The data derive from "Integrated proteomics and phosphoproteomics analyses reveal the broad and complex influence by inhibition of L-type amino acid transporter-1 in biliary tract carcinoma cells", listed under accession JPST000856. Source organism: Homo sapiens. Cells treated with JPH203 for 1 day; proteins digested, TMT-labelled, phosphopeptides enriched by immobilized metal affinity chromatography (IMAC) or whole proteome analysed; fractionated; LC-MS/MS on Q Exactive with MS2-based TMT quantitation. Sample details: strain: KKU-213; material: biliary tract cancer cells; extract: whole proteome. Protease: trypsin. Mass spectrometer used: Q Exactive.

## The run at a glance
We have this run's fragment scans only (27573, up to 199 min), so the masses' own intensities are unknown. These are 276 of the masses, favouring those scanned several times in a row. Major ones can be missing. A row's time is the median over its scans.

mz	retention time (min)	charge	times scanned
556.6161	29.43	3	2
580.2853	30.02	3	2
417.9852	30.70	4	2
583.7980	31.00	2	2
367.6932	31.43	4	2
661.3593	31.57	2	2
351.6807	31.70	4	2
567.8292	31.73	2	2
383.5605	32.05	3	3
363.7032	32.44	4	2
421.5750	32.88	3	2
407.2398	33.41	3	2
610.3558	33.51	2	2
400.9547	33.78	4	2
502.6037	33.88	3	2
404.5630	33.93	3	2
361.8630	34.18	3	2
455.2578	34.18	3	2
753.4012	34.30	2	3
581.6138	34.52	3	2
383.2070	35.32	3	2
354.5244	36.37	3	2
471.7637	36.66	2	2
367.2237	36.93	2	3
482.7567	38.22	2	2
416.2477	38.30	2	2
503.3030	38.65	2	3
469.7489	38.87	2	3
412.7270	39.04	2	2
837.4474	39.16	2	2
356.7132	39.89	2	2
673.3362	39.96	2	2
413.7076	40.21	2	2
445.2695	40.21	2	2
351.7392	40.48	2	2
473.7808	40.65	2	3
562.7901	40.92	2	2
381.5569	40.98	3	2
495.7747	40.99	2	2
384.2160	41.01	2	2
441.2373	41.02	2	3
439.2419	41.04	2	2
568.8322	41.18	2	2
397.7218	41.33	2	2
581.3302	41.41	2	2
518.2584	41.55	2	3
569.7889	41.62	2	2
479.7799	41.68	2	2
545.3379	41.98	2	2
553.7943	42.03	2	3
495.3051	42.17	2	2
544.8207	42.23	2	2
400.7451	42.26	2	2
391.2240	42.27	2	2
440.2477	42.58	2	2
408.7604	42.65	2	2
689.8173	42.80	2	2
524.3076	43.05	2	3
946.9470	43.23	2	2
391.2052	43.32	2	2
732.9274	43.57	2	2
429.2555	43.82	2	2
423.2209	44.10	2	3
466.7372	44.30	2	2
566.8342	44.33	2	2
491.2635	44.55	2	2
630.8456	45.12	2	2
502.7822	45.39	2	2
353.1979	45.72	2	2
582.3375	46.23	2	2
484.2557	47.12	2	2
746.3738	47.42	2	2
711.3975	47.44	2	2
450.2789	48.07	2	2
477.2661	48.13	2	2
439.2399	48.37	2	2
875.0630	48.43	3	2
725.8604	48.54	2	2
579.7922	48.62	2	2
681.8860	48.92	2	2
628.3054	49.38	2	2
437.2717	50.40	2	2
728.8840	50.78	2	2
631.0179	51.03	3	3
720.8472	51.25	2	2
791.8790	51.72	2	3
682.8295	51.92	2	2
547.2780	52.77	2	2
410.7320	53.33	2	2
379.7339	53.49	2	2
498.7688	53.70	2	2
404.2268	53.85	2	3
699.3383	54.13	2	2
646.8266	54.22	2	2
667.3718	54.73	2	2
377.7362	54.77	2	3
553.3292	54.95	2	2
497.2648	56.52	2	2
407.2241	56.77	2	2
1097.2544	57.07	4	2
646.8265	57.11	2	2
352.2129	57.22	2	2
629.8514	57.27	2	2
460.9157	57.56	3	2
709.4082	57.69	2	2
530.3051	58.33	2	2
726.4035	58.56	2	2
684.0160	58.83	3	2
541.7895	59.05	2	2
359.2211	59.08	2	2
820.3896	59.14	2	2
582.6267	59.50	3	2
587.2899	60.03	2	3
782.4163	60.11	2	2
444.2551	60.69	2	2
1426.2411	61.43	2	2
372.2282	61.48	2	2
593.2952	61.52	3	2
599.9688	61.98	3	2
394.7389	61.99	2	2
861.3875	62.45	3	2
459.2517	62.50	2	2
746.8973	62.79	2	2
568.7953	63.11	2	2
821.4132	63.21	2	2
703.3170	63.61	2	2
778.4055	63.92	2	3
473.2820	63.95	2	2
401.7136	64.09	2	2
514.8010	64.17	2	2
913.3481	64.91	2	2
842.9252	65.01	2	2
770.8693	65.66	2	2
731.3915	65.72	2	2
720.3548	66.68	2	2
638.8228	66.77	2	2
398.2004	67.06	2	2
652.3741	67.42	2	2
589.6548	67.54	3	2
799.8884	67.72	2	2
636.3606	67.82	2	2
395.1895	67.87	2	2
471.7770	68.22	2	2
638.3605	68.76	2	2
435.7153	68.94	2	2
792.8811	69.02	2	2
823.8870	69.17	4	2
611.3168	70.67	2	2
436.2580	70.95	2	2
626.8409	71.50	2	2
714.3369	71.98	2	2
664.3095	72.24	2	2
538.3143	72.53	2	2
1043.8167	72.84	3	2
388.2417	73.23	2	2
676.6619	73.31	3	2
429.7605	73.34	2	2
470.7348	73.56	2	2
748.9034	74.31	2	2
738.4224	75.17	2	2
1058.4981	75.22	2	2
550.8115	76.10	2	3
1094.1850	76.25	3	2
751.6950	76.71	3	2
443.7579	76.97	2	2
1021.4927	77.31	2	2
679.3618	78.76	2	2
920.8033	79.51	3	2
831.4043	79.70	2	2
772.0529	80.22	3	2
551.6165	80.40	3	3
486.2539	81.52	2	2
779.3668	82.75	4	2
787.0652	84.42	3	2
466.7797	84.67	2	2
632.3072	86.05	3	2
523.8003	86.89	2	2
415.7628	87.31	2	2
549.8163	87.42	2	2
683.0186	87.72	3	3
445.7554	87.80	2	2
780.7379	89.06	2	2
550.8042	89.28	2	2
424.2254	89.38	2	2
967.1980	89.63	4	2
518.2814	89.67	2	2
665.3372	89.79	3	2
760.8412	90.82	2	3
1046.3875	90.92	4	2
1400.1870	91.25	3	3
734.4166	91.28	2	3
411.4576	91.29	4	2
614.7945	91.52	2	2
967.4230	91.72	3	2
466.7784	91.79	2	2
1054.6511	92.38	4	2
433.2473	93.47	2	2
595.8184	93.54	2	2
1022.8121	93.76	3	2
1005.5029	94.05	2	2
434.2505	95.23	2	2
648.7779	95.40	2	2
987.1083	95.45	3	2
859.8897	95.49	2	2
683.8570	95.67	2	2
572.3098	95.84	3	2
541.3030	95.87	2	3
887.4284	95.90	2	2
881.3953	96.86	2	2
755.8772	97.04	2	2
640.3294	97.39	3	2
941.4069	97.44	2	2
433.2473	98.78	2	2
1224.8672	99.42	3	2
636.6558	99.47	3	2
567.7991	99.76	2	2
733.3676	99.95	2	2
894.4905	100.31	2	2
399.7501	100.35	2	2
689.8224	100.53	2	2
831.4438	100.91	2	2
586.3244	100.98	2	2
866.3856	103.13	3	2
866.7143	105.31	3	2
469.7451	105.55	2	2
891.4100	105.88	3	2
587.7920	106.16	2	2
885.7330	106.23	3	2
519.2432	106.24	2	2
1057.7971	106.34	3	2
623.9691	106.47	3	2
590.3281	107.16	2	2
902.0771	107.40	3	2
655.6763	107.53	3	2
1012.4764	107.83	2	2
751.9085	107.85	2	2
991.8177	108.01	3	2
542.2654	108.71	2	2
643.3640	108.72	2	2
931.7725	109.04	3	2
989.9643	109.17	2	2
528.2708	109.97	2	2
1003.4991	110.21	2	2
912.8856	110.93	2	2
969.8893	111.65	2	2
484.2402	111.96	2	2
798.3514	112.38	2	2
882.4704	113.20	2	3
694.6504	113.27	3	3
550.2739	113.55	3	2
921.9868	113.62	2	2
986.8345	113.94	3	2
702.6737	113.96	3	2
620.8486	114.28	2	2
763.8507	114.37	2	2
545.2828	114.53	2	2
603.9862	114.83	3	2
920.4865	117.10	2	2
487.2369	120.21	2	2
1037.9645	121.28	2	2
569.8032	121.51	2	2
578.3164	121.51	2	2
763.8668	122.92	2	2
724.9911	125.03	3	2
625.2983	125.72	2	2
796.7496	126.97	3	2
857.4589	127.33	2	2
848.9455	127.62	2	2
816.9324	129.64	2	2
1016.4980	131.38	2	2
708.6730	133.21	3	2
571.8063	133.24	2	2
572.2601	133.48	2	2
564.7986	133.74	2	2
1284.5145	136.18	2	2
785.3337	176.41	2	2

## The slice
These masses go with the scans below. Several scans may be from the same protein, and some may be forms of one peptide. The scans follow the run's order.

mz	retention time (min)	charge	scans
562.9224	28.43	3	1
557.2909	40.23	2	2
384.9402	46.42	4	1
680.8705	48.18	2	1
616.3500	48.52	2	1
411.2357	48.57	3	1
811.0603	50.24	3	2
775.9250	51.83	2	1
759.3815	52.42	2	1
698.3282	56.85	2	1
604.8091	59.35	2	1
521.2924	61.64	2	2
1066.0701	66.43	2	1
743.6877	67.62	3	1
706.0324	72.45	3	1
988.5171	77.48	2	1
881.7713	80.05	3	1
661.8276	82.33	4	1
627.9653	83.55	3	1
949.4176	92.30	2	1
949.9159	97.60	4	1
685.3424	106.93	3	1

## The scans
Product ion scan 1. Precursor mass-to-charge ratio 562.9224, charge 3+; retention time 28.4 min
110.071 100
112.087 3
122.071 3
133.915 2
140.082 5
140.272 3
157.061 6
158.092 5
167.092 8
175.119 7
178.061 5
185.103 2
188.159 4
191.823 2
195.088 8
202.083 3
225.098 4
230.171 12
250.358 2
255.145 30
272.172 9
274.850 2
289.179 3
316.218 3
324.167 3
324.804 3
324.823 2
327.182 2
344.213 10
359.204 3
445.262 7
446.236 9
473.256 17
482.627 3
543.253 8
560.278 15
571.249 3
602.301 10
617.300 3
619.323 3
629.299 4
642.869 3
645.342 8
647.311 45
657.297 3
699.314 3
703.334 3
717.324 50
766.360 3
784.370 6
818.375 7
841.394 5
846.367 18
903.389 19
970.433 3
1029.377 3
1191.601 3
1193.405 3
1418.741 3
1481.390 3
Interpretation: (tmt)-NEEDEGHSNSSPR (confident)
Source protein: Heterogeneous nuclear ribonucleoprotein D0 (HNRNPD, Q14103)
Ion assignments: 110.071 (imm H), 717.324 (b4), 647.311 (y6), 255.145 (y2-NH3), 903.389 (b6), 846.367 (b5), 473.256 (b2), 560.278 (y5), 230.171 (whole tag), 344.213 (b1), 602.301 (b3), 446.236 (y4), 272.172 (y2), 195.088 (int(GH)), 543.253 (y5-NH3), 167.092 (int(GH-CO)), 445.262 (a2), 175.119 (y1), 818.375 (a5), 784.370 (y7), 158.092 (y1-NH3), 841.394 (y8), 225.098 (int(HS)), 629.299 (y6-H2O), 202.083 (int(SN)), 699.314 (b4-H2O), 316.218 (a1), 970.433 (y9), 359.204 (y3), 112.087 (imm R-NH3), 766.360 (y7-H2O)

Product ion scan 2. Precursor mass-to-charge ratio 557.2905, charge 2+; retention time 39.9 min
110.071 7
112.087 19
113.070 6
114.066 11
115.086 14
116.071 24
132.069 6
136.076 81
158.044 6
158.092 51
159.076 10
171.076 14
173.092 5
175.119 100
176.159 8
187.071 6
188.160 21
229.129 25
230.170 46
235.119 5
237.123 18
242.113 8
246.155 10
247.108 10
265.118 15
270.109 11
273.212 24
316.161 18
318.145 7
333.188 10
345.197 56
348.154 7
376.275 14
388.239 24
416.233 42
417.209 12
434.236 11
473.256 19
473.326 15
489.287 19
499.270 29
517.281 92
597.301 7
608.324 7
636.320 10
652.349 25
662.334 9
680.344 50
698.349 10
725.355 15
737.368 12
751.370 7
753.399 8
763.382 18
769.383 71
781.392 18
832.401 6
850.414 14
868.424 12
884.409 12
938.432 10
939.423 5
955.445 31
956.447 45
Interpretation: (tmt)-DATYTSAR (confident)
Source protein: DNA replication licensing factor MCM7 (MCM7, P33993)
Ion assignments: 175.119 (y1), 517.281 (b3), 136.076 (imm Y), 769.383 (y7), 345.197 (b1), 158.092 (y1-NH3), 680.344 (b4), 230.170 (whole tag), 416.233 (b2), 499.270 (b3-H2O), 652.349 (a4), 229.129 (y2-NH3), 388.239 (a2), 489.287 (a3), 112.087 (imm R-NH3), 316.161 (y3-NH3), 237.123 (int(TY-CO)), 781.392 (b5), 763.382 (b5-H2O), 265.118 (int(TY)), 850.414 (b6-H2O), 417.209 (y4-NH3), 868.424 (b6), 434.236 (y4), 159.076 (int(SA)), 246.155 (y2), 333.188 (y3), 698.349 (y6), 247.108 (int(TY-H2O)), 662.334 (b4-H2O), 753.399 (a5), 751.370 (y7-H2O), 597.301 (y5), 173.092 (int(AT))

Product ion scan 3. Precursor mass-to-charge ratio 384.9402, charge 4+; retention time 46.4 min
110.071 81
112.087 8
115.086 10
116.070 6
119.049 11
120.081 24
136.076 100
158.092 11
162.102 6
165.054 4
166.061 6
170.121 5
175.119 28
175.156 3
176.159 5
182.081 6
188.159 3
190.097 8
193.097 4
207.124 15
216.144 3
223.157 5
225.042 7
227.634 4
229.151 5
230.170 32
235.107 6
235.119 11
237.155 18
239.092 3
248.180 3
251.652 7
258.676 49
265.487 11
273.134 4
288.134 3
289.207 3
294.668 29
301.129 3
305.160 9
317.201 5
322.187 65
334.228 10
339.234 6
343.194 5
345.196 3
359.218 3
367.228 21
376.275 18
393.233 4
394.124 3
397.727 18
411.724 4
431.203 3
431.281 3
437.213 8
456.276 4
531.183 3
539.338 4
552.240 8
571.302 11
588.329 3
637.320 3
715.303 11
Interpretation: (tmt)-SRDPHYDDFR (confident)
Source protein: Lipolysis-stimulated lipoprotein receptor (LSR, Q86X29)
Ion assignments: 136.076 (imm Y), 110.071 (imm H), 322.187 (y2), 230.170 (whole tag), 294.668 (b3^2), 175.119 (y1), 120.081 (imm F), 237.155 (b2^2), 207.124 (int(PH-CO)), 571.302 (b3-NH3), 235.119 (int(PH)), 158.092 (y1-NH3), 715.303 (y5), 305.160 (y2-NH3), 437.213 (y3), 112.087 (imm R-NH3), 552.240 (y4), 317.201 (b1), 343.194 (b4^2), 273.134 (int(HY-CO)), 456.276 (b2-NH3), 411.724 (b5^2), 588.329 (b3), 394.124 (int(YDD)), 531.183 (int(HYDD)), 289.207 (a1), 301.129 (int(HY))

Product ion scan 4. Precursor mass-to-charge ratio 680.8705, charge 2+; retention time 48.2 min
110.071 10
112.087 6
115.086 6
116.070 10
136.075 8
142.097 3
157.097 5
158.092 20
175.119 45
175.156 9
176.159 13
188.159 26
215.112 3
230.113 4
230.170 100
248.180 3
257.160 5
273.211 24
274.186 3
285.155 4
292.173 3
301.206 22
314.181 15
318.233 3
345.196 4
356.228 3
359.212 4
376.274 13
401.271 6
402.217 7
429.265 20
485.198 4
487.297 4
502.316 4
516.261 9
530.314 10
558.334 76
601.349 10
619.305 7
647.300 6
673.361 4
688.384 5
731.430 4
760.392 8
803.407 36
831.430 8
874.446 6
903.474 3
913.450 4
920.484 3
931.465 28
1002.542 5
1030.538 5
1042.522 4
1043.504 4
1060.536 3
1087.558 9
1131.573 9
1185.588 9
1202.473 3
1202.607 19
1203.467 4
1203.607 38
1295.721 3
Interpretation: (tmt)-AQTASDAGVGVR (confident)
Source protein: Endoribonuclease Dicer (DICER1, Q9UPY3)
Ion assignments: 230.170 (whole tag), 558.334 (y6), 175.119 (y1), 803.407 (b6), 931.465 (b8), 273.211 (a1), 301.206 (b1), 158.092 (y1-NH3), 429.265 (b2), 314.181 (y3-NH3), 601.349 (b4), 530.314 (b3), 1087.558 (b10), 831.430 (y9), 760.392 (y8), 112.087 (imm R-NH3), 401.271 (a2), 874.446 (b7), 257.160 (y2-NH3), 1030.538 (b9), 1002.542 (a9), 688.384 (b5), 157.097 (int(GV)), 913.450 (b8-H2O), 502.316 (a3), 1043.504 (y11-NH3), 285.155 (int(AGVG)), 673.361 (y7), 1042.522 (y11-H2O), 230.113 (int(QT)), 487.297 (y5), 274.186 (y2), 903.474 (a8), 1060.536 (y11)

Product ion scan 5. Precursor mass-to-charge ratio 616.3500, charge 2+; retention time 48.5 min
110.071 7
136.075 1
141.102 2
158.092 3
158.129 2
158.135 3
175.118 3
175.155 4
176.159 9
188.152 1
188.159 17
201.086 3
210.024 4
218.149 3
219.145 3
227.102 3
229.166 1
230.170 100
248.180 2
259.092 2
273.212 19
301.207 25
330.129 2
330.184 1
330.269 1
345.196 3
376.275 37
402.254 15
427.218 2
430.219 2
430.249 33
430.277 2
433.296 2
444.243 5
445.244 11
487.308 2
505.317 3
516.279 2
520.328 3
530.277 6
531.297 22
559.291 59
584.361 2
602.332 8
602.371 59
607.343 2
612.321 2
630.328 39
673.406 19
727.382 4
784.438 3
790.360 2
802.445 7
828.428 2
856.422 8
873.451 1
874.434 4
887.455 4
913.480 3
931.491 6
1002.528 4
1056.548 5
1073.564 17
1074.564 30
Interpretation: (tmt)-AEEAPEK(tmt) (confident)
Source protein: Serine/threonine-protein phosphatase 1 regulatory subunit 10 (PPP1R10, Q96QC0) (or a close relative)
Ion assignments: 230.170 (whole tag), 602.371 (y3), 559.291 (b3), 630.328 (b4), 376.275 (y1), 430.249 (b2), 301.207 (b1), 531.297 (a3), 673.406 (y4), 273.212 (a1), 402.254 (a2), 602.332 (a4), 856.422 (b6), 802.445 (y5), 931.491 (y6), 727.382 (b5), 505.317 (y2), 784.438 (y5-H2O), 913.480 (y6-H2O), 201.086 (int(EA)), 227.102 (int(PE)), 828.428 (a6), 584.361 (y3-H2O), 607.343 (prec-H2O^2), 612.321 (b4-H2O), 330.129 (int(EEA)), 259.092 (int(EE)), 487.308 (y2-H2O)

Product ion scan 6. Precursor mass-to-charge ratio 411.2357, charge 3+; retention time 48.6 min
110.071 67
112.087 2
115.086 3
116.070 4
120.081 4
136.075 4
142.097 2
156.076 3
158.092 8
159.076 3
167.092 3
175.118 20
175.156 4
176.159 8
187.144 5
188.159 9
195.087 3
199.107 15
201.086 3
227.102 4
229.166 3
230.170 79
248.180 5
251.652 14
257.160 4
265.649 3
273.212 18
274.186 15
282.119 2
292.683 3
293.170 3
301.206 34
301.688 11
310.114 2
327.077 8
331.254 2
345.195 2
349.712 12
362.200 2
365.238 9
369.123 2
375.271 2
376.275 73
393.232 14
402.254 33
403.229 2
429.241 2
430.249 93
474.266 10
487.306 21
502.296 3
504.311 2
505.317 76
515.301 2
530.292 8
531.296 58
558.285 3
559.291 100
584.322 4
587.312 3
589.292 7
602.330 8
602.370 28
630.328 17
Same neutral mass as scan 5, in a different charge state and at about the same time. Recurring here: scan 5's b1, b2, b3, b4, y1, y2 and y3.
Interpretation: (tmt)-AEEAPEK(tmt) (probable)
Source protein: Serine/threonine-protein phosphatase 1 regulatory subunit 10 (PPP1R10, Q96QC0) (or a close relative)
Ion assignments: 559.291 (b3), 430.249 (b2), 230.170 (whole tag), 505.317 (y2), 376.275 (y1), 531.296 (a3), 301.206 (b1), 402.254 (a2), 602.370 (y3), 487.306 (y2-H2O), 273.212 (a1), 630.328 (b4), 199.107 (int(PE-CO)), 301.688 (y3^2), 602.330 (a4), 227.102 (int(PE)), 201.086 (int(EA)), 292.683 (y3-H2O^2)

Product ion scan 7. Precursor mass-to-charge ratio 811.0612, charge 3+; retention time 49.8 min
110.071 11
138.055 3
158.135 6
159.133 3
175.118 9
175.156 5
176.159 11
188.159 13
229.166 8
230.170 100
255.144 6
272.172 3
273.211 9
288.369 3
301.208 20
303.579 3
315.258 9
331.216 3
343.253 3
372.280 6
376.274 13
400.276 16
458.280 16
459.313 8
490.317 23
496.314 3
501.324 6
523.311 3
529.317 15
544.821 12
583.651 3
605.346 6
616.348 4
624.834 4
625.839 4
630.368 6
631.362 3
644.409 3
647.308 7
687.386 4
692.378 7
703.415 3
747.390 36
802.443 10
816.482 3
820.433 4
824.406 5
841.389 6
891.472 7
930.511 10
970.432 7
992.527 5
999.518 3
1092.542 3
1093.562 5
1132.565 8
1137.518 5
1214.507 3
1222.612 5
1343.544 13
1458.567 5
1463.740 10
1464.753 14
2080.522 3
Relative to scan 1, this peptide measures about 744.42 Da heavier. Shared peaks include scan 1's y1, y2, y6, y8 and y9.
Interpretation: (tmt)-IDASK(tmt)N(deam)EEDEGHSNSSPR (confident)
Source protein: Heterogeneous nuclear ribonucleoprotein D0 (HNRNPD, Q14103)
Ion assignments: 230.170 (whole tag), 458.280 (b2), 529.317 (b3), 1343.544 (y12), 544.821 (b6^2), 110.071 (imm H), 315.258 (a1), 175.118 (y1), 970.432 (y9), 647.308 (y6), 255.144 (y2-NH3), 501.324 (a3), 841.389 (y8), 824.406 (b11^2), 1458.567 (y13), 616.348 (b4), 272.172 (y2), 1214.507 (y11), 631.362 (int(DASK(tmt))), 343.253 (b1)

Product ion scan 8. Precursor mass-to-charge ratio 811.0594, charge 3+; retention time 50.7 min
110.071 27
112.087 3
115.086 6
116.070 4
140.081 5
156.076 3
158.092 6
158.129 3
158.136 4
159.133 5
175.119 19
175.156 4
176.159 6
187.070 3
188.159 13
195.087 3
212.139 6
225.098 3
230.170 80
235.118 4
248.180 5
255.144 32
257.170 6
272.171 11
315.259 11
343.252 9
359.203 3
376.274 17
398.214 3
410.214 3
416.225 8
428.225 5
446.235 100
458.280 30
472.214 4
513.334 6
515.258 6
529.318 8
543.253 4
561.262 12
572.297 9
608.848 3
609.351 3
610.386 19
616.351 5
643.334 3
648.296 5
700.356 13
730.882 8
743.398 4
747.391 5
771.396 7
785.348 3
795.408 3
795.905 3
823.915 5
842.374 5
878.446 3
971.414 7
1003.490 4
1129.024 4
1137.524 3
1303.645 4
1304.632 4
Same precursor as scan 7. A modification may sit on another residue here, which would move the fragments between the two sites. Recurring here: scan 7's b1, b2, b3, b4, y1 and y2.
Interpretation: (tmt)-IDASK(tmt)NEEDEGHSN(deam)SSPR (confident)
Source protein: Heterogeneous nuclear ribonucleoprotein D0 (HNRNPD, Q14103)
Ion assignments: 446.235 (y4), 230.170 (whole tag), 255.144 (y2-NH3), 458.280 (b2), 110.071 (imm H), 175.119 (y1), 561.262 (y5), 315.259 (a1), 272.171 (y2), 343.252 (b1), 529.318 (b3), 730.882 (b9^2), 971.414 (y9), 158.092 (y1-NH3), 616.351 (b4), 428.225 (y4-H2O), 648.296 (y6), 842.374 (y8), 823.915 (b11^2), 543.253 (y5-H2O), 1129.024 (b17^2), 359.203 (y3), 195.087 (int(GH)), 112.087 (imm R-NH3), 795.905 (b10^2 M+1), 609.351 (b7^2 M+1), 785.348 (y7), 225.098 (int(HS)), 608.848 (b7^2), 795.408 (b10^2), 187.070 (int(DA))

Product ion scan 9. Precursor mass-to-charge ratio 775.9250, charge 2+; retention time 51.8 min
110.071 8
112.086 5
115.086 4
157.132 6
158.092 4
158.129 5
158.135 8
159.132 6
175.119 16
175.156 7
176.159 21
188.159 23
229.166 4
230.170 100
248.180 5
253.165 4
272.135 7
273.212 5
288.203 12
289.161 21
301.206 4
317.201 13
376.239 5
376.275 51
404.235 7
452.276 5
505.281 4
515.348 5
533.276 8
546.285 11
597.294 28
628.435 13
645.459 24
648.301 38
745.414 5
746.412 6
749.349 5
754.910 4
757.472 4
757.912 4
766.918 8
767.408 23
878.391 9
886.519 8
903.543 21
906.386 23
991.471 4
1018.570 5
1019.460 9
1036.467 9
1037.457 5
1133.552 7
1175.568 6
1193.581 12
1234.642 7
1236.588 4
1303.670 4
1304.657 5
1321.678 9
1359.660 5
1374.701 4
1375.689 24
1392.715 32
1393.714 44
Interpretation: (tmt)-SSEDEELRK(tmt) (confident)
Source protein: Serine/threonine-protein phosphatase 1 regulatory subunit 10 (PPP1R10, Q96QC0)
Ion assignments: 230.170 (whole tag), 376.275 (y1), 648.301 (b4), 645.459 (y3), 767.408 (prec-NH3^2), 906.386 (b6), 903.543 (y5), 317.201 (b1), 628.435 (y3-NH3), 878.391 (a6), 533.276 (b3), 886.519 (y5-NH3), 766.918 (prec-H2O^2), 1234.642 (y8), 404.235 (b2), 1175.568 (b8), 515.348 (y2-NH3), 452.276 (y5^2), 376.239 (a2), 1018.570 (y6), 112.086 (imm R-NH3), 757.472 (y4-NH3), 505.281 (a3)

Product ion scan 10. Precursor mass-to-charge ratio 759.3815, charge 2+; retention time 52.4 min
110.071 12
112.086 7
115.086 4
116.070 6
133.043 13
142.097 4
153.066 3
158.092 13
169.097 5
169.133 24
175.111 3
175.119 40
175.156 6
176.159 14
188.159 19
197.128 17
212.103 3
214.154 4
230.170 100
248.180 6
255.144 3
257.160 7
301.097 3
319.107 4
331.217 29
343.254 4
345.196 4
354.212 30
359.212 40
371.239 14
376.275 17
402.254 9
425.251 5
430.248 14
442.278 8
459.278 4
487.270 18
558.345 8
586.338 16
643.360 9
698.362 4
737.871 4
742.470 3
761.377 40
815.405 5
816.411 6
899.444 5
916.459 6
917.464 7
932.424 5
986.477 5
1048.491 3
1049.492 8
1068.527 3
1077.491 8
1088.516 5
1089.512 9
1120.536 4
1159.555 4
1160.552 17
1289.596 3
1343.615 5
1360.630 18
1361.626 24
Interpretation: (tmt)-EAGVGN(deam)GTC(cam)APVR (probable)
Source protein: m7GpppX diphosphatase (DCPS, Q96C86)
Ion assignments: 230.170 (whole tag), 359.212 (b1), 175.119 (y1), 354.212 (y3-NH3), 331.217 (a1), 487.270 (b3), 586.338 (b4), 430.248 (b2), 371.239 (y3), 158.092 (y1-NH3), 133.043 (imm C(cam)), 402.254 (a2), 643.360 (b5), 442.278 (y4), 558.345 (a4), 112.086 (imm R-NH3), 257.160 (y2-NH3), 917.464 (b8 M+1), 916.459 (b8), 1088.516 (y11), 932.424 (y9), 815.405 (b7), 425.251 (y4-NH3), 319.107 (int(GTC(cam))), 1159.555 (y12), 459.278 (a3), 301.097 (int(GTC(cam)-H2O))

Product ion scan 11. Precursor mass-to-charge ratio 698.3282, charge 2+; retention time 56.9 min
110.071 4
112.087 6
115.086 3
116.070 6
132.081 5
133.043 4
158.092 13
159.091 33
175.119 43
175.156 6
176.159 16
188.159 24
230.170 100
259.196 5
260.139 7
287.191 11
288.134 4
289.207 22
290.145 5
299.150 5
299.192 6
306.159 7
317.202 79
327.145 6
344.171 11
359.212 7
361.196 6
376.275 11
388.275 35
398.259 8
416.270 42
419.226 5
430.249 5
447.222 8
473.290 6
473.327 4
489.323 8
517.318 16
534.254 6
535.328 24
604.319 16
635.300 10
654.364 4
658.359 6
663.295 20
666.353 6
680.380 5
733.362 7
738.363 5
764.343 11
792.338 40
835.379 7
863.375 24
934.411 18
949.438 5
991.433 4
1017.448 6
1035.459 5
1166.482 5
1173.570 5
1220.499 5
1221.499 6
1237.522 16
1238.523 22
Interpretation: (tmt)-GC(cam)SEEAATWR (confident)
Source protein: Transmembrane protein 201 (TMEM201, Q5SNT2)
Ion assignments: 230.170 (whole tag), 175.119 (y1), 792.338 (b5), 159.091 (imm W), 863.375 (b6), 663.295 (b4), 934.411 (b7), 604.319 (y5), 158.092 (y1-NH3), 287.191 (b1), 764.343 (a5), 344.171 (y2-NH3), 635.300 (a4), 447.222 (b2), 733.362 (y6), 835.379 (a6), 361.196 (y2), 534.254 (b3), 112.087 (imm R-NH3), 1017.448 (b8-H2O), 419.226 (a2), 949.438 (y8), 259.196 (a1), 1035.459 (b8), 133.043 (imm C(cam))

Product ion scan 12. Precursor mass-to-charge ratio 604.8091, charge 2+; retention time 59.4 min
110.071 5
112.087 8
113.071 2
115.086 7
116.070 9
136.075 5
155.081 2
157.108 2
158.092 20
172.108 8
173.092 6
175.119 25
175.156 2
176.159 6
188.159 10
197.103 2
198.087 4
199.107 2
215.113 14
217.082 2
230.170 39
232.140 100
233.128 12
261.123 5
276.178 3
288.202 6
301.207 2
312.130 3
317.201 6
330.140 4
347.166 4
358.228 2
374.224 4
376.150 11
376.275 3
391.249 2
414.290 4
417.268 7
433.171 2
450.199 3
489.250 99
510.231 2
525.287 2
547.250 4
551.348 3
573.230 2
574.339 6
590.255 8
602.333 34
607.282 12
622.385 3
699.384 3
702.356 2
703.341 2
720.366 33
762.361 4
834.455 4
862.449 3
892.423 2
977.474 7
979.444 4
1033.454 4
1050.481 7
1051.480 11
Interpretation: (tmt)-SGDLPYDGR (confident)
Source protein: Lipolysis-stimulated lipoprotein receptor (LSR, Q86X29)
Ion assignments: 232.140 (y2), 489.250 (b3), 230.170 (whole tag), 602.333 (b4), 720.366 (y6), 175.119 (y1), 158.092 (y1-NH3), 215.113 (y2-NH3), 233.128 (int(PY-CO)), 607.282 (y5), 376.150 (int(PYD)), 112.087 (imm R-NH3), 590.255 (y5-NH3), 977.474 (b7), 574.339 (a4), 317.201 (b1), 136.075 (imm Y), 261.123 (int(PY)), 374.224 (b2), 834.455 (a6), 330.140 (y3-NH3), 347.166 (y3), 699.384 (b5), 862.449 (b6), 702.356 (y6-H2O), 433.171 (int(PYDG)), 703.341 (y6-NH3), 157.108 (y1-H2O), 510.231 (y4)

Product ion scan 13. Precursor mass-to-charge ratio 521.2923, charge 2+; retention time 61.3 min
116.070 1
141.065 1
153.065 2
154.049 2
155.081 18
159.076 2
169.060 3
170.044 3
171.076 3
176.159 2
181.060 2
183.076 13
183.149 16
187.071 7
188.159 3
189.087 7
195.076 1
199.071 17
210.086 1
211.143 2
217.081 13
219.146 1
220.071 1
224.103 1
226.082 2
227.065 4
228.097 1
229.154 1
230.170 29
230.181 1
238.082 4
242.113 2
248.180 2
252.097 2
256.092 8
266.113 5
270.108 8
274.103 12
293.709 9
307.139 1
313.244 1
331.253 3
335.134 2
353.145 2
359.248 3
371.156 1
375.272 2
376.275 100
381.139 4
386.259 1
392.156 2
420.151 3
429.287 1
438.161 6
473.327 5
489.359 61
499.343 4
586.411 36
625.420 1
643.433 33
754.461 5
Interpretation: no peptide assigned

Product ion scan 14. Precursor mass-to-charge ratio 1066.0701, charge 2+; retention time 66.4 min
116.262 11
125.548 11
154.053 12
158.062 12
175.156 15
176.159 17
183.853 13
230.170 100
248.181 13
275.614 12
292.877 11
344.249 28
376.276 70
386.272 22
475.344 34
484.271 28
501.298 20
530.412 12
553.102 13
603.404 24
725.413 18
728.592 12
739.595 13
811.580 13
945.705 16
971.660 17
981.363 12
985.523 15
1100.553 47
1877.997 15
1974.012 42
Interpretation: (tmt)-RDIQENDEEAVQVK(tmt) (confident)
Source protein: 26S proteasome non-ATPase regulatory subunit 11 (PSMD11, O00231)
Ion assignments: 230.170 (whole tag), 376.276 (y1), 1100.553 (b7), 475.344 (y2), 484.271 (b2-NH3), 603.404 (y3), 386.272 (b1), 501.298 (b2), 725.413 (b4-NH3), 985.523 (b6)

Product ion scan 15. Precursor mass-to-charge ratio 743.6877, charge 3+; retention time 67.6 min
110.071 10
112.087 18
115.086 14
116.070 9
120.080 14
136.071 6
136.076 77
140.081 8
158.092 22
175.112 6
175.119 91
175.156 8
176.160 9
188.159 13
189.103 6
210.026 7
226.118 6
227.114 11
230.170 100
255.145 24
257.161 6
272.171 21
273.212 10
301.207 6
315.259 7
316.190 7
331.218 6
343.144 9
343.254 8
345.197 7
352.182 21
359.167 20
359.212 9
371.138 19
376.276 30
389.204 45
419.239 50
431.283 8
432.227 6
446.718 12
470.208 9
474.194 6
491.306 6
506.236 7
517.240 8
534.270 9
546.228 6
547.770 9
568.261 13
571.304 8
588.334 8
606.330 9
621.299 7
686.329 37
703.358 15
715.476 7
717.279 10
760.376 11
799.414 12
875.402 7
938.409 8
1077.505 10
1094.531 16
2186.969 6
Interpretation: (tmt)-SRDDLYDQDDSRDFPR (probable)
Source protein: Lipolysis-stimulated lipoprotein receptor (LSR, Q86X29)
Ion assignments: 230.170 (whole tag), 175.119 (y1), 136.076 (imm Y), 419.239 (y3), 389.204 (y6^2), 686.329 (b4-NH3), 255.145 (y2-NH3), 158.092 (y1-NH3), 352.182 (b4^2), 272.171 (y2), 359.167 (int(DSR)), 112.087 (imm R-NH3), 1094.531 (b7), 703.358 (b4), 120.080 (imm F), 568.261 (y9^2), 799.414 (b5-NH3), 446.718 (y7^2), 760.376 (y6-NH3), 1077.505 (b7-NH3), 534.270 (y4), 547.770 (b7^2), 588.334 (b3), 571.304 (b3-NH3), 517.240 (y4-NH3), 506.236 (int(SRDF)), 875.402 (y7-NH3), 474.194 (int(DDSR))

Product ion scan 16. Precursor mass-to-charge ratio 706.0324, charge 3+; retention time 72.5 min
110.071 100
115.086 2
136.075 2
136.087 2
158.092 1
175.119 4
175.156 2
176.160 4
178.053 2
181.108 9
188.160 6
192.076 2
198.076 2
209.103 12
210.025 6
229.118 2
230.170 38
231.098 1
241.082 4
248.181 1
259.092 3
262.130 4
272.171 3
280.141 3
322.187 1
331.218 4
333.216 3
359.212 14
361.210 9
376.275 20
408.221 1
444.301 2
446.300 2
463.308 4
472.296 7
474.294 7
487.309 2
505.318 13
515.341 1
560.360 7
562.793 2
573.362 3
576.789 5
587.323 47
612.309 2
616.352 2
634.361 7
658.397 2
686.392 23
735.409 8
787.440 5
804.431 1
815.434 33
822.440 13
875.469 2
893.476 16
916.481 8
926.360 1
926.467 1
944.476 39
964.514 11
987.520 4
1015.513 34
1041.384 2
Interpretation: (tmt)-ELDVEEAHAASTEEK(tmt) (confident)
Source protein: m7GpppX diphosphatase (DCPS, Q96C86)
Ion assignments: 110.071 (imm H), 587.323 (b3), 944.476 (b6), 230.170 (whole tag), 1015.513 (b7), 815.434 (b5), 686.392 (b4), 376.275 (y1), 893.476 (y6), 359.212 (b1), 505.318 (y2), 822.440 (y5), 209.103 (int(AH)), 964.514 (y7), 181.108 (int(AH-CO)), 735.409 (y4), 916.481 (a6), 634.361 (y3), 472.296 (b2), 787.440 (a5), 576.789 (b8^2), 331.218 (a1), 241.082 (int(EE-H2O)), 987.520 (a7), 259.092 (int(EE)), 280.141 (int(AHA)), 444.301 (a2), 616.352 (y3-H2O), 612.309 (b9^2), 487.309 (y2-H2O), 875.469 (y6-H2O), 658.397 (a4), 229.118 (int(LD)), 926.467 (b6-H2O), 231.098 (int(TE)), 804.431 (y5-H2O)

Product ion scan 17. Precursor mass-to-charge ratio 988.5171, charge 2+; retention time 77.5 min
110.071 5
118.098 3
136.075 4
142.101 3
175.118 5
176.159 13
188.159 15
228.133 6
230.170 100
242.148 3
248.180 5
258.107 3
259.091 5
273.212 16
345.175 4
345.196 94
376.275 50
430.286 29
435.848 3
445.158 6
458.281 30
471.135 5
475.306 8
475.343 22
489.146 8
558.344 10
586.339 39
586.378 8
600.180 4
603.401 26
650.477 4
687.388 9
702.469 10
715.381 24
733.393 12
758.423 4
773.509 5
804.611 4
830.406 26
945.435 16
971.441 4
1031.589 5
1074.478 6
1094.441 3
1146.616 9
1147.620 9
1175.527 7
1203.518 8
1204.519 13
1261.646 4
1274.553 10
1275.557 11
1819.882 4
Against scan 14, the neutral mass is about 155.11 Da lighter. Shared peaks include scan 14's y1, y2 and y3. Shifted by that mass: that scan's b6 to 830.406 (b5 here), b7 to 945.435 (b6 here).
Interpretation: (tmt)-DIQEN(deam)DEEAVQVK(tmt) (confident)
Source protein: 26S proteasome non-ATPase regulatory subunit 11 (PSMD11, O00231)
Ion assignments: 230.170 (whole tag), 345.196 (b1), 376.275 (y1), 586.339 (b3), 458.281 (b2), 430.286 (a2), 830.406 (b5), 603.401 (y3), 715.381 (b4), 475.343 (y2), 945.435 (b6), 1275.557 (b9 M+1), 702.469 (y4), 1274.553 (b9), 558.344 (a3), 1147.620 (y8 M+1), 1146.616 (y8), 687.388 (a4), 1203.518 (b8), 586.378 (y3-NH3), 489.146 (int(EN(deam)DE)), 1175.527 (a8), 228.133 (int(VQ)), 445.158 (int(DEEA)), 1074.478 (b7), 773.509 (y5), 259.091 (int(EE)), 1031.589 (y7), 1261.646 (y9), 258.107 (int(QE)), 242.148 (int(IQ))

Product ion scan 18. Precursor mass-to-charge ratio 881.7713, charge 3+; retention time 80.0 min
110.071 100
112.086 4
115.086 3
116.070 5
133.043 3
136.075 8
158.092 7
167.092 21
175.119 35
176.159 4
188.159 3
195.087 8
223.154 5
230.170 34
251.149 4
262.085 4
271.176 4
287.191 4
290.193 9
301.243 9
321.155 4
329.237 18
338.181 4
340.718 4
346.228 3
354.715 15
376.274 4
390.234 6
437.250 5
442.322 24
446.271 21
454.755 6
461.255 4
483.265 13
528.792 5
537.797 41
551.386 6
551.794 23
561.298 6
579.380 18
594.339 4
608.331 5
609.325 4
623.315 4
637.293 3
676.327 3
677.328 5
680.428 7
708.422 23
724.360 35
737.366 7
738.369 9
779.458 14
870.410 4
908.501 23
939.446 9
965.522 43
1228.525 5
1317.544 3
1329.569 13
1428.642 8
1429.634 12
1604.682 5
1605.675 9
Interpretation: (tmt)-VLHEAEGHIVTC(cam)ETNTGEVYR (confident)
Source protein: Small nuclear ribonucleoprotein Sm D3 (SNRPD3, P62318)
Ion assignments: 110.071 (imm H), 965.522 (b7), 175.119 (y1), 724.360 (y6), 230.170 (whole tag), 442.322 (b2), 551.794 (b8^2), 708.422 (b4), 908.501 (b6), 167.092 (int(GH-CO)), 329.237 (b1), 579.380 (b3), 354.715 (b4^2), 779.458 (b5), 483.265 (b7^2), 1329.569 (y11), 1429.634 (y12 M+1), 301.243 (a1), 939.446 (y8), 290.193 (b3^2), 195.087 (int(GH)), 1428.642 (y12), 136.075 (imm Y), 158.092 (y1-NH3), 680.428 (a4), 454.755 (b6^2), 390.234 (b5^2), 551.386 (a3), 437.250 (y3), 223.154 (int(LH-CO)), 1228.525 (y10), 608.331 (b9^2), 112.086 (imm R-NH3), 321.155 (y2-NH3), 251.149 (int(LH)), 338.181 (y2), 262.085 (int(TC(cam))), 623.315 (y5), 133.043 (imm C(cam))
Probable second peptide in the scan: (tmt)-GSSFEMTDDDSAIR, 2+, precursor 880.40. Ions: 446.271 (y4), 461.255 (b3), 561.298 (y5), 676.327 (y6), 737.366 (b5)

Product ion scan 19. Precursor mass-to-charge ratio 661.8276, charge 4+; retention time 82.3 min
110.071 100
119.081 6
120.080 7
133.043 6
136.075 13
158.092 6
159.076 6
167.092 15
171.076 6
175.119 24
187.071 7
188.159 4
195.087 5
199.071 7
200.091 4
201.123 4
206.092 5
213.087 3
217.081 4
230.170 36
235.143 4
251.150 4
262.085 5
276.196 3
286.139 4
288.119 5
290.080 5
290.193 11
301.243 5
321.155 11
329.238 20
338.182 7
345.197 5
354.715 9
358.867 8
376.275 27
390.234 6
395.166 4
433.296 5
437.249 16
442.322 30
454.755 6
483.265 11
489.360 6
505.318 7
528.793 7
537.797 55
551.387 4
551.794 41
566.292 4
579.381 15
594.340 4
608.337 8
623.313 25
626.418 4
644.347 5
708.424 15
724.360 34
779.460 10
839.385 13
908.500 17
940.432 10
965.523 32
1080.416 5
Against scan 18, the neutral mass is about 0.99 Da heavier. Shared peaks include scan 18's b7^2, b8^2, b9^2, y1, y2, y3, y5 and y6. Shifted by that mass: that scan's y8 to 940.432.
Interpretation: (tmt)-VLHEAEGHIVTC(cam)ETN(deam)TGEVYR (confident)
Source protein: Small nuclear ribonucleoprotein Sm D3 (SNRPD3, P62318)
Ion assignments: 110.071 (imm H), 551.794 (b8^2), 230.170 (whole tag), 724.360 (y6), 965.523 (b7), 442.322 (b2), 623.313 (y5), 175.119 (y1), 329.238 (b1), 908.500 (b6), 437.249 (y3), 708.424 (b4), 579.381 (b3), 167.092 (int(GH-CO)), 839.385 (y7), 136.075 (imm Y), 483.265 (b7^2), 290.193 (b3^2), 321.155 (y2-NH3), 779.460 (b5), 940.432 (y8), 354.715 (b4^2), 608.337 (b9^2), 187.071 (int(EG)), 199.071 (int(TN(deam)-H2O)), 338.182 (y2), 133.043 (imm C(cam)), 158.092 (y1-NH3), 454.755 (b6^2), 390.234 (b5^2), 159.076 (int(TG)), 290.080 (int(C(cam)E)), 288.119 (int(TGE)), 195.087 (int(GH)), 301.243 (a1), 262.085 (int(TC(cam))), 566.292 (y4), 551.387 (a3), 286.139 (int(GEV)), 395.166 (int(AEGH)), 217.081 (int(TN(deam))), 251.150 (int(LH)), 201.123 (int(VT))

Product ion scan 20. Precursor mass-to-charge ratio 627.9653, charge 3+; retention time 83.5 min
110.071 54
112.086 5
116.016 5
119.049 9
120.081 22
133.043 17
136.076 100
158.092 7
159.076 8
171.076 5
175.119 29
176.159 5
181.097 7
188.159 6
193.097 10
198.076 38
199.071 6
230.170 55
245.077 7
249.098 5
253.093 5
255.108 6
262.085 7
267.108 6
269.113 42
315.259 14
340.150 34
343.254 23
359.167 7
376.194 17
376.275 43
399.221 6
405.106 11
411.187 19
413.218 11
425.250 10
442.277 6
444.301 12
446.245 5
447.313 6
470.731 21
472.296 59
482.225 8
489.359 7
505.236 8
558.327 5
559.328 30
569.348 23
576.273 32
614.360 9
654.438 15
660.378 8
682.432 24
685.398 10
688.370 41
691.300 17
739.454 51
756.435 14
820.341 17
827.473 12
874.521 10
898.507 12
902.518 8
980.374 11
Interpretation: (tmt)-IEPLGYC(cam)EDAESNR (confident)
Source protein: PHD finger protein 3 (PHF3, Q92576)
Ion assignments: 136.076 (imm Y), 472.296 (b2), 230.170 (whole tag), 739.454 (b5), 576.273 (y5), 175.119 (y1), 682.432 (b4), 343.254 (b1), 569.348 (b3), 376.194 (y3), 691.300 (y6), 820.341 (y7), 133.043 (imm C(cam)), 654.438 (a4), 315.259 (a1), 444.301 (a2), 405.106 (int(C(cam)ED)), 980.374 (y8), 874.521 (a6), 505.236 (y4), 902.518 (b6), 158.092 (y1-NH3), 245.077 (int(ED)), 359.167 (y3-NH3), 112.086 (imm R-NH3)

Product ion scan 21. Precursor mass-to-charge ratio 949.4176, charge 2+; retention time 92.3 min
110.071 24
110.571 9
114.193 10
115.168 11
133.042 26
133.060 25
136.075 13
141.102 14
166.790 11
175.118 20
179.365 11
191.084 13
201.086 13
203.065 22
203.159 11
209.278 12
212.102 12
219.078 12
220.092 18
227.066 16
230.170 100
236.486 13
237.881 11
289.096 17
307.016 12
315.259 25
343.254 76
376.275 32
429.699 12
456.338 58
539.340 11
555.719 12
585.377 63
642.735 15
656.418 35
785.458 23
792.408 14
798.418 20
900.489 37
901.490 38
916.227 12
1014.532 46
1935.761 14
Interpretation: (tmt)-LIEAEDNMNC(cam)QMSN (confident)
Source protein: Small nuclear ribonucleoprotein Sm D3 (SNRPD3, P62318)
Ion assignments: 230.170 (whole tag), 343.254 (b1), 585.377 (b3), 456.338 (b2), 1014.532 (b7), 901.490 (b6 M+1), 900.489 (b6), 656.418 (b4), 133.042 (imm C(cam)), 133.060 (y1), 315.259 (a1), 785.458 (b5), 203.065 (y2-NH3), 220.092 (y2), 289.096 (int(C(cam)Q)), 191.084 (int(MS-CO)), 201.086 (int(EA)), 219.078 (int(MS))

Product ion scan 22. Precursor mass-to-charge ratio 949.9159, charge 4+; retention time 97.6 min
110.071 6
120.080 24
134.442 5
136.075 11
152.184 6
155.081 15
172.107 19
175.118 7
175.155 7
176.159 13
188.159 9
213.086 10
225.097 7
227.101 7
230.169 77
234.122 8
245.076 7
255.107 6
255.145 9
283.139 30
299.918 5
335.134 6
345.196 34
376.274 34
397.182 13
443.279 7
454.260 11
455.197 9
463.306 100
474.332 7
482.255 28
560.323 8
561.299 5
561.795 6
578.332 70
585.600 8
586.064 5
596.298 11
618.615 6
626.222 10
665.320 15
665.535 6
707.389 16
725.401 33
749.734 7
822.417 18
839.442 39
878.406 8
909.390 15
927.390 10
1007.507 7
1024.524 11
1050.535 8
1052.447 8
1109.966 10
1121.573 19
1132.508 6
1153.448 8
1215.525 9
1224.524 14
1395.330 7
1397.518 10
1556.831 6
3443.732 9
Interpretation: (tmt)-DHNS(ph)EDEDEDK(tmt)YADDIDMPGQNFDSK(tmt) (confident)
Source protein: Pre-mRNA-splicing factor SLU7 (SLU7, O95391)
Ion assignments: 463.306 (y2), 230.169 (whole tag), 578.332 (y3), 839.442 (y5), 345.196 (b1), 376.274 (y1), 725.401 (y4), 283.139 (int(PGQ)), 482.255 (b2), 120.080 (imm F), 1121.573 (y8), 822.417 (y5-NH3), 707.389 (y4-H2O), 909.390 (b6-H3PO4), 665.320 (b4-H3PO4), 155.081 (int(PG)), 397.182 (int(PGQN)), 1024.524 (y7), 136.075 (imm Y), 454.260 (a2), 596.298 (b3), 1397.518 (b10-H3PO4), 1109.966 (b15-H3PO4^2), 626.222 (b8^2), 455.197 (b6-H3PO4^2), 1153.448 (b8-H3PO4), 1052.447 (b14-H3PO4^2), 560.323 (y3-H2O), 245.076 (int(ED)), 110.071 (imm H)

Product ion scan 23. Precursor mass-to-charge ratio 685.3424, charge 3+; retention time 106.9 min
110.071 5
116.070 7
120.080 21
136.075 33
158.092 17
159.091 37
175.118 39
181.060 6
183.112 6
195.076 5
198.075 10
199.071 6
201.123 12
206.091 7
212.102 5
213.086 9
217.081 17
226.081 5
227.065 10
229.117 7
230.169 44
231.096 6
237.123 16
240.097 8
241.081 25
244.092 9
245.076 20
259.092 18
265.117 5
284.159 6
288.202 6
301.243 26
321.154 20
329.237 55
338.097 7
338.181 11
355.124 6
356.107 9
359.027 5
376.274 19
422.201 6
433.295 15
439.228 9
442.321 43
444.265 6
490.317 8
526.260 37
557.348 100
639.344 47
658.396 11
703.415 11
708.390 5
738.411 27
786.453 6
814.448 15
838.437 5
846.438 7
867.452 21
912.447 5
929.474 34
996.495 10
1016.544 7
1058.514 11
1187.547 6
Interpretation: (tmt)-VIDEQDEEEVLSTYR (confident)
Source protein: Caspase recruitment domain-containing protein 10 (CARD10, Q9BWT7)
Ion assignments: 557.348 (b3), 329.237 (b1), 639.344 (y5), 230.169 (whole tag), 442.321 (b2), 175.118 (y1), 526.260 (y4), 929.474 (b6), 136.075 (imm Y), 738.411 (y6), 301.243 (a1), 241.081 (int(EE-H2O)), 867.452 (y7), 245.076 (int(DE)), 321.154 (y2-NH3), 259.092 (int(EE)), 158.092 (y1-NH3), 217.081 (int(DE-CO)), 237.123 (int(TY-CO)), 814.448 (b5), 201.123 (int(LS)), 338.181 (y2), 1058.514 (b7), 227.065 (int(DE-H2O)), 996.495 (y8), 244.092 (int(QD)), 439.228 (y3), 229.117 (int(ID)), 422.201 (y3-NH3), 183.112 (int(LS-H2O)), 786.453 (a5), 231.096 (int(EE-CO)), 265.117 (int(TY)), 912.447 (b6-NH3)

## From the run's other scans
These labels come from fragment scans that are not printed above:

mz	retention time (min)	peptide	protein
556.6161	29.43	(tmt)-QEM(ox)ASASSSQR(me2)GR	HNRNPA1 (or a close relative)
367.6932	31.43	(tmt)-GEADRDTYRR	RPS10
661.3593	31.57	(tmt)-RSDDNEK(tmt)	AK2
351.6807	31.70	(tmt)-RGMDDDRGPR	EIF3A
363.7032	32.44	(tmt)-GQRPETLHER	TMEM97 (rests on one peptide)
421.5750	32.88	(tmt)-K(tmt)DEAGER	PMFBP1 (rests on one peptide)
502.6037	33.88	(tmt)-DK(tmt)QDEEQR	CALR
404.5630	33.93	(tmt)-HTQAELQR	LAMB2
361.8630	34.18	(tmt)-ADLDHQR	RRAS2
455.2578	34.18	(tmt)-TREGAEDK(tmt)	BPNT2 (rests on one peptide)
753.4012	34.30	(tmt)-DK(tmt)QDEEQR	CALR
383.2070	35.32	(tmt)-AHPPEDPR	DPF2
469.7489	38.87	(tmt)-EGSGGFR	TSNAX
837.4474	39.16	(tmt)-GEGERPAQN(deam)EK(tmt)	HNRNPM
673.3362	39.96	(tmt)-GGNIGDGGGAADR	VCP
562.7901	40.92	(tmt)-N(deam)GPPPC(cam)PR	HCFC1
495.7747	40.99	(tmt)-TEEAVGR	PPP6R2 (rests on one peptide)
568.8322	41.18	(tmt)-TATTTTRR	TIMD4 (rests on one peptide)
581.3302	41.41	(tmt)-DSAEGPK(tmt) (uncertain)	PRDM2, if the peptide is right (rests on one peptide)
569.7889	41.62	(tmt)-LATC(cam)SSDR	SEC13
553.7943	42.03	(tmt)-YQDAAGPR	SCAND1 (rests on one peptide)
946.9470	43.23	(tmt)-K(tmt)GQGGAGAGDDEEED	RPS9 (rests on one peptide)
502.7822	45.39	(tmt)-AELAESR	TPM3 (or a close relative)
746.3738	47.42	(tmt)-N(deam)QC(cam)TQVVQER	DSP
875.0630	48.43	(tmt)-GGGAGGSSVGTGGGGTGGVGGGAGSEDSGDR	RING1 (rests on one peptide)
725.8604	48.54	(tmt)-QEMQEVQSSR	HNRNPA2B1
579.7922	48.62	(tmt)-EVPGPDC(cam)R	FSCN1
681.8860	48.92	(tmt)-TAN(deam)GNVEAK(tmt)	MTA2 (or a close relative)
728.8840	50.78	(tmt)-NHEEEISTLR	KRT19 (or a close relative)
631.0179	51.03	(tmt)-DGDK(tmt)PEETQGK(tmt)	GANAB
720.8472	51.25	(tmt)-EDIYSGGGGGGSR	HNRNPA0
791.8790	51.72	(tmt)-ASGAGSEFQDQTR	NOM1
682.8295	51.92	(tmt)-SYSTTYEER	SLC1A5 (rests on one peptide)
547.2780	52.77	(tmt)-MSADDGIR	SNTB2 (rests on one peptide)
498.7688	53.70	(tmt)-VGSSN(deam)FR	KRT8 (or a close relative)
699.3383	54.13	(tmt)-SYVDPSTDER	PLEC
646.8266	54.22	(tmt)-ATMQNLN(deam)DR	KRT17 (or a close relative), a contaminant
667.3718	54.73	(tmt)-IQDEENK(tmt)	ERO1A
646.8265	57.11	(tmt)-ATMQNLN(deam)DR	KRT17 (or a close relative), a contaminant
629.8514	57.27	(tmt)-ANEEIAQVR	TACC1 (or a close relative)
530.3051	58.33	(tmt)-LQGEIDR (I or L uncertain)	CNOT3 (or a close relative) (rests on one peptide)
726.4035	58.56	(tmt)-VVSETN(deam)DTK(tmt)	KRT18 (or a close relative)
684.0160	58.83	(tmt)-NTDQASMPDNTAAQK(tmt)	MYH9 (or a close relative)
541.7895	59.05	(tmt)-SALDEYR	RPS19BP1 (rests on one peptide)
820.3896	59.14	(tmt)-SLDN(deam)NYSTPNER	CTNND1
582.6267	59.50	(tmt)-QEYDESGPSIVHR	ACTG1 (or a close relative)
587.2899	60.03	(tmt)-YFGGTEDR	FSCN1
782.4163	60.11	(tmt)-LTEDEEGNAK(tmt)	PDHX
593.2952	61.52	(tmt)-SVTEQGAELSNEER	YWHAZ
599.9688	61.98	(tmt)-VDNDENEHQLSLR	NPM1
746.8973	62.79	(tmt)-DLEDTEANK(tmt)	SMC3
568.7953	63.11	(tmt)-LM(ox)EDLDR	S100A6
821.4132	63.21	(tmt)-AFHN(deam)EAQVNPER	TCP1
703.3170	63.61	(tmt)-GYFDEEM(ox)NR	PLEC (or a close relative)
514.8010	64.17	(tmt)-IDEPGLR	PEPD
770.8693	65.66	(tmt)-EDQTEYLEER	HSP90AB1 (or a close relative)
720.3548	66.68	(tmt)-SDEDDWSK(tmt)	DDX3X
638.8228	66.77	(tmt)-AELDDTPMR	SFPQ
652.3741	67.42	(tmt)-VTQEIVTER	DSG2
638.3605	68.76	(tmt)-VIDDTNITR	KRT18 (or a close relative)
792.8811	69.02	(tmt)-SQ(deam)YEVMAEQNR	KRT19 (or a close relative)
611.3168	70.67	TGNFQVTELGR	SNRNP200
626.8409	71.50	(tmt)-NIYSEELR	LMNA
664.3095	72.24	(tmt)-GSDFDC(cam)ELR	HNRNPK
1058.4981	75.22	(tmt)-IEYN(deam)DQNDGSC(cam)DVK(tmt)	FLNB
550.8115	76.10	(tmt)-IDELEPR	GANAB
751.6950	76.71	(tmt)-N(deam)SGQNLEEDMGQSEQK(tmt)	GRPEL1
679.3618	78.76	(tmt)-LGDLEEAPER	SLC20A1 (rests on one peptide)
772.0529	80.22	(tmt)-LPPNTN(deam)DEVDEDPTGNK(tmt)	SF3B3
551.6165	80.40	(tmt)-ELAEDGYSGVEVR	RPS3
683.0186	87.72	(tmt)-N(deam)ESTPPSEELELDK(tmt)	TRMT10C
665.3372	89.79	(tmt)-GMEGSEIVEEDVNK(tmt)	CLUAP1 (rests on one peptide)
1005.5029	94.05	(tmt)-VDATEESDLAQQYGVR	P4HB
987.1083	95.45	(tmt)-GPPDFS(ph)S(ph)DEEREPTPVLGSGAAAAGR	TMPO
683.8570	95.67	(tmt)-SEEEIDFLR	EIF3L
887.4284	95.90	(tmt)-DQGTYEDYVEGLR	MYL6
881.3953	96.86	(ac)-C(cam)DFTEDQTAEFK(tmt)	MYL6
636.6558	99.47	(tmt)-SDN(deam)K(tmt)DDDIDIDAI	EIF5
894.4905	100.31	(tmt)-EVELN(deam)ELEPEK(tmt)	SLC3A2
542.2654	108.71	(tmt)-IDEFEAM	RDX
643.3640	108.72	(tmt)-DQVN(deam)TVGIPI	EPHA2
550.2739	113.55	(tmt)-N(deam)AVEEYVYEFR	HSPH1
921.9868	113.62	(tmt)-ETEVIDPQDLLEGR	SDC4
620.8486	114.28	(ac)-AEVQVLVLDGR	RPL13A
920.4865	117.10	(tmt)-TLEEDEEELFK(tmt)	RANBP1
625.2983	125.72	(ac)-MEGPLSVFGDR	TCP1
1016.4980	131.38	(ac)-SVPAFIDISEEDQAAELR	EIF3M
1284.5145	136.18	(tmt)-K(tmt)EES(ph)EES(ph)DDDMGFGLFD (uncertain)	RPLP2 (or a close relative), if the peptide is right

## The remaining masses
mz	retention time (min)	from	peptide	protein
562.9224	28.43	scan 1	(tmt)-NEEDEGHSNSSPR	HNRNPD
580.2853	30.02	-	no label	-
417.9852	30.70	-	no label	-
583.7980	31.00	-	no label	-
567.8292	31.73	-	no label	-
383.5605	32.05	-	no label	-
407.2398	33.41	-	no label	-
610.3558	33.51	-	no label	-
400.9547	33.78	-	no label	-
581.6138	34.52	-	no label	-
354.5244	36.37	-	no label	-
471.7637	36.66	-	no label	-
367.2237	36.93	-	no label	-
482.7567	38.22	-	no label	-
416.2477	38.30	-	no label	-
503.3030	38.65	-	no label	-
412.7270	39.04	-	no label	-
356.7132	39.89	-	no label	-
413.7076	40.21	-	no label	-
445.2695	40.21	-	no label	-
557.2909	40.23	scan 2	(tmt)-DATYTSAR	MCM7
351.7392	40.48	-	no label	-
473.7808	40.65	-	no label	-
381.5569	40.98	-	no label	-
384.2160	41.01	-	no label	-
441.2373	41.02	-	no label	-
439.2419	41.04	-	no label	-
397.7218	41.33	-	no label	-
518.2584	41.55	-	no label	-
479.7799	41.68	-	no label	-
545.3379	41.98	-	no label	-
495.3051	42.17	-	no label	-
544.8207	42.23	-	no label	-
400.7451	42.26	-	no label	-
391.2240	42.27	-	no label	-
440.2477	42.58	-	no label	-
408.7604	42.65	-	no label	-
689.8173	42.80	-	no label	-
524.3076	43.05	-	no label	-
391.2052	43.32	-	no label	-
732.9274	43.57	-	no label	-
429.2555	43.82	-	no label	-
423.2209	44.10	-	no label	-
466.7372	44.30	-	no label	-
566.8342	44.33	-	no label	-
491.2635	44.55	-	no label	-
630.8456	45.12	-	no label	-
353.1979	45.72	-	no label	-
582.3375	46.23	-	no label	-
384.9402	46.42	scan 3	(tmt)-SRDPHYDDFR	LSR
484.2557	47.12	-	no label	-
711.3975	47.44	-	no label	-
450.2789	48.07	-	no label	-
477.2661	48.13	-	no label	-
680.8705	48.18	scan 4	(tmt)-AQTASDAGVGVR	DICER1
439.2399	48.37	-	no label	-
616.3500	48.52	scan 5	(tmt)-AEEAPEK(tmt)	PPP1R10 (or a close relative)
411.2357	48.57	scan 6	(tmt)-AEEAPEK(tmt)	PPP1R10 (or a close relative)
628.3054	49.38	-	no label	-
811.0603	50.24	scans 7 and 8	(tmt)-IDASK(tmt)N(deam)EEDEGHSNSSPR	HNRNPD
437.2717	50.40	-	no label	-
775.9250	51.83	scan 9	(tmt)-SSEDEELRK(tmt)	PPP1R10
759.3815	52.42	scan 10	(tmt)-EAGVGN(deam)GTC(cam)APVR	DCPS
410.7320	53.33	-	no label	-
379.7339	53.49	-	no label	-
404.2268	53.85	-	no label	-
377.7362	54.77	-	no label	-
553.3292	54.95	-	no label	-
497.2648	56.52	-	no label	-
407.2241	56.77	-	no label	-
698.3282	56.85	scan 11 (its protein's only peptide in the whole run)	(tmt)-GC(cam)SEEAATWR	TMEM201 (rests on one peptide)
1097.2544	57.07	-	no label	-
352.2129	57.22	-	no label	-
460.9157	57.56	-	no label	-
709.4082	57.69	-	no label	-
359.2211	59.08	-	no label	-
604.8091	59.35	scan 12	(tmt)-SGDLPYDGR	LSR
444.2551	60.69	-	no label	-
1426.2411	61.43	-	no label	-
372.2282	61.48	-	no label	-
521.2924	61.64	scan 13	no label	-
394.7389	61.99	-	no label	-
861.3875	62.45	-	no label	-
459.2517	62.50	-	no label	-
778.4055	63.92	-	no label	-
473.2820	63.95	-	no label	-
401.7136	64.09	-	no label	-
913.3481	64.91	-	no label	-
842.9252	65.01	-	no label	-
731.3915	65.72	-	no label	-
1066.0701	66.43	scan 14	(tmt)-RDIQENDEEAVQVK(tmt)	PSMD11
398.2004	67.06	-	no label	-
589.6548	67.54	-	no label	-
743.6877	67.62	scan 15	(tmt)-SRDDLYDQDDSRDFPR	LSR
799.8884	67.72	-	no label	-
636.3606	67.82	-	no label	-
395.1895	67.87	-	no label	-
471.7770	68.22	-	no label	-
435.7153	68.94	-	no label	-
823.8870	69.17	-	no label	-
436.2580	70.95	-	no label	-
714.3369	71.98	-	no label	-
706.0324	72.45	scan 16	(tmt)-ELDVEEAHAASTEEK(tmt)	DCPS
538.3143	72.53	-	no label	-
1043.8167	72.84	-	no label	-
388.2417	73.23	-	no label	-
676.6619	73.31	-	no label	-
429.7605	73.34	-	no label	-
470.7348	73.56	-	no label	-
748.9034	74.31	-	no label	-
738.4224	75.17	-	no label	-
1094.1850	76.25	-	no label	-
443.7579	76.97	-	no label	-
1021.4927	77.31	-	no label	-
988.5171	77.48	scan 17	(tmt)-DIQEN(deam)DEEAVQVK(tmt)	PSMD11
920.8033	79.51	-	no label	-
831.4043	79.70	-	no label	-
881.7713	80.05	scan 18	(tmt)-VLHEAEGHIVTC(cam)ETNTGEVYR	SNRPD3
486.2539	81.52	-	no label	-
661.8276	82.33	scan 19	(tmt)-VLHEAEGHIVTC(cam)ETN(deam)TGEVYR	SNRPD3
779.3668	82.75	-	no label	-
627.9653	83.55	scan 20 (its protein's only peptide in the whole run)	(tmt)-IEPLGYC(cam)EDAESNR	PHF3 (rests on one peptide)
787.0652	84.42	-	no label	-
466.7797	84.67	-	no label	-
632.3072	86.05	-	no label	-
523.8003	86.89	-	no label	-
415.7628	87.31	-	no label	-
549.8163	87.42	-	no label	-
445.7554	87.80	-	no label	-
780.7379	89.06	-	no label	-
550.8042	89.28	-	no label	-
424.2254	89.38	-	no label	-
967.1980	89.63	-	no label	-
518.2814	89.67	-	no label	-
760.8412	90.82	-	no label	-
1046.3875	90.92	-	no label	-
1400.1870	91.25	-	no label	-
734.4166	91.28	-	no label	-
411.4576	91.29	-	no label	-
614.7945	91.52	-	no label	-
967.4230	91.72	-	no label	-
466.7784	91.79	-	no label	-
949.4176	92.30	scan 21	(tmt)-LIEAEDNMNC(cam)QMSN	SNRPD3
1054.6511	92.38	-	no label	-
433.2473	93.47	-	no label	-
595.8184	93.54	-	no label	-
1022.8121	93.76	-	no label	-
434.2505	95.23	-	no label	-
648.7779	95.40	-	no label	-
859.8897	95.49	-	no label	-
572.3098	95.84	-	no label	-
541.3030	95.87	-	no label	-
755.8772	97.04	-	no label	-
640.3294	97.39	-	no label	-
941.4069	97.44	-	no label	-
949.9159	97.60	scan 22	(tmt)-DHNS(ph)EDEDEDK(tmt)YADDIDMPGQNFDSK(tmt)	SLU7
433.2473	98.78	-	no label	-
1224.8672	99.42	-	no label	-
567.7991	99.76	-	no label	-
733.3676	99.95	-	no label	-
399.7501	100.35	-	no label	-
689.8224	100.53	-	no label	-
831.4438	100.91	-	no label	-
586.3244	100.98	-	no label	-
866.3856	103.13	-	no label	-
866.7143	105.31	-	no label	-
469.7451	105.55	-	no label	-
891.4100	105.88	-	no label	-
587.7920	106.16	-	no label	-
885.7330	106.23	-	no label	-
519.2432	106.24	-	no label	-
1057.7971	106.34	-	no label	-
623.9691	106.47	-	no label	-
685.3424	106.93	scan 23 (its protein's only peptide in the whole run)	(tmt)-VIDEQDEEEVLSTYR	CARD10 (rests on one peptide)
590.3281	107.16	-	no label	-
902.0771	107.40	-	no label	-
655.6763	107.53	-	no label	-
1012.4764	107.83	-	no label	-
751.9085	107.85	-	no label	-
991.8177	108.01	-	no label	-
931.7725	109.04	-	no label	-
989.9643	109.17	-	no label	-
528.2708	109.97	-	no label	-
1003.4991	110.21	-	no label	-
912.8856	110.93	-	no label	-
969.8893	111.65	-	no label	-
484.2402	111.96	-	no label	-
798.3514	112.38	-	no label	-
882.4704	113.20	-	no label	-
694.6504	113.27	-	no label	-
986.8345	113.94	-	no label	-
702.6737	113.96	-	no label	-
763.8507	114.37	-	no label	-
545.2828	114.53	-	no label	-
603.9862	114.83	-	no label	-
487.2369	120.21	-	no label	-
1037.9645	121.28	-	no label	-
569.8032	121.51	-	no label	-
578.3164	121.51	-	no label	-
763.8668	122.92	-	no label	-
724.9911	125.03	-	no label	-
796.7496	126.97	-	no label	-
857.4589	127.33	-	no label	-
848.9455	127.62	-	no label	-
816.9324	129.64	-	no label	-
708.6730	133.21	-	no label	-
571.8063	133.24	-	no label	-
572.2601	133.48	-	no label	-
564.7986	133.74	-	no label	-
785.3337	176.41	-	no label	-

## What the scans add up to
- Scans 1, 7 and 8: 2 peptides of Heterogeneous nuclear ribonucleoprotein D0 (HNRNPD, Q14103). These scans cover residues 68-85 of its 355 residues.
- Scans 3, 12 and 15: 3 peptides of Lipolysis-stimulated lipoprotein receptor (LSR, Q86X29). These scans cover residues 530-555 and 581-589 of its 649 residues.
- Scans 5, 6 and 9: 2 peptides of Serine/threonine-protein phosphatase 1 regulatory subunit 10 (PPP1R10, Q96QC0). These scans cover residues 123-131 and 184-190 of its 940 residues. 1 of the peptides could also come from a close relative.
- Scans 10 and 16: 2 peptides of m7GpppX diphosphatase (DCPS, Q96C86). These scans cover residues 14-41 of its 337 residues.
- Scans 14 and 17: 2 peptides of 26S proteasome non-ATPase regulatory subunit 11 (PSMD11, O00231). These scans cover residues 33-46 of its 422 residues.
- Scans 18, 19 and 21: 2 peptides of Small nuclear ribonucleoprotein Sm D3 (SNRPD3, P62318). These scans cover residues 9-29 and 32-45 of its 126 residues.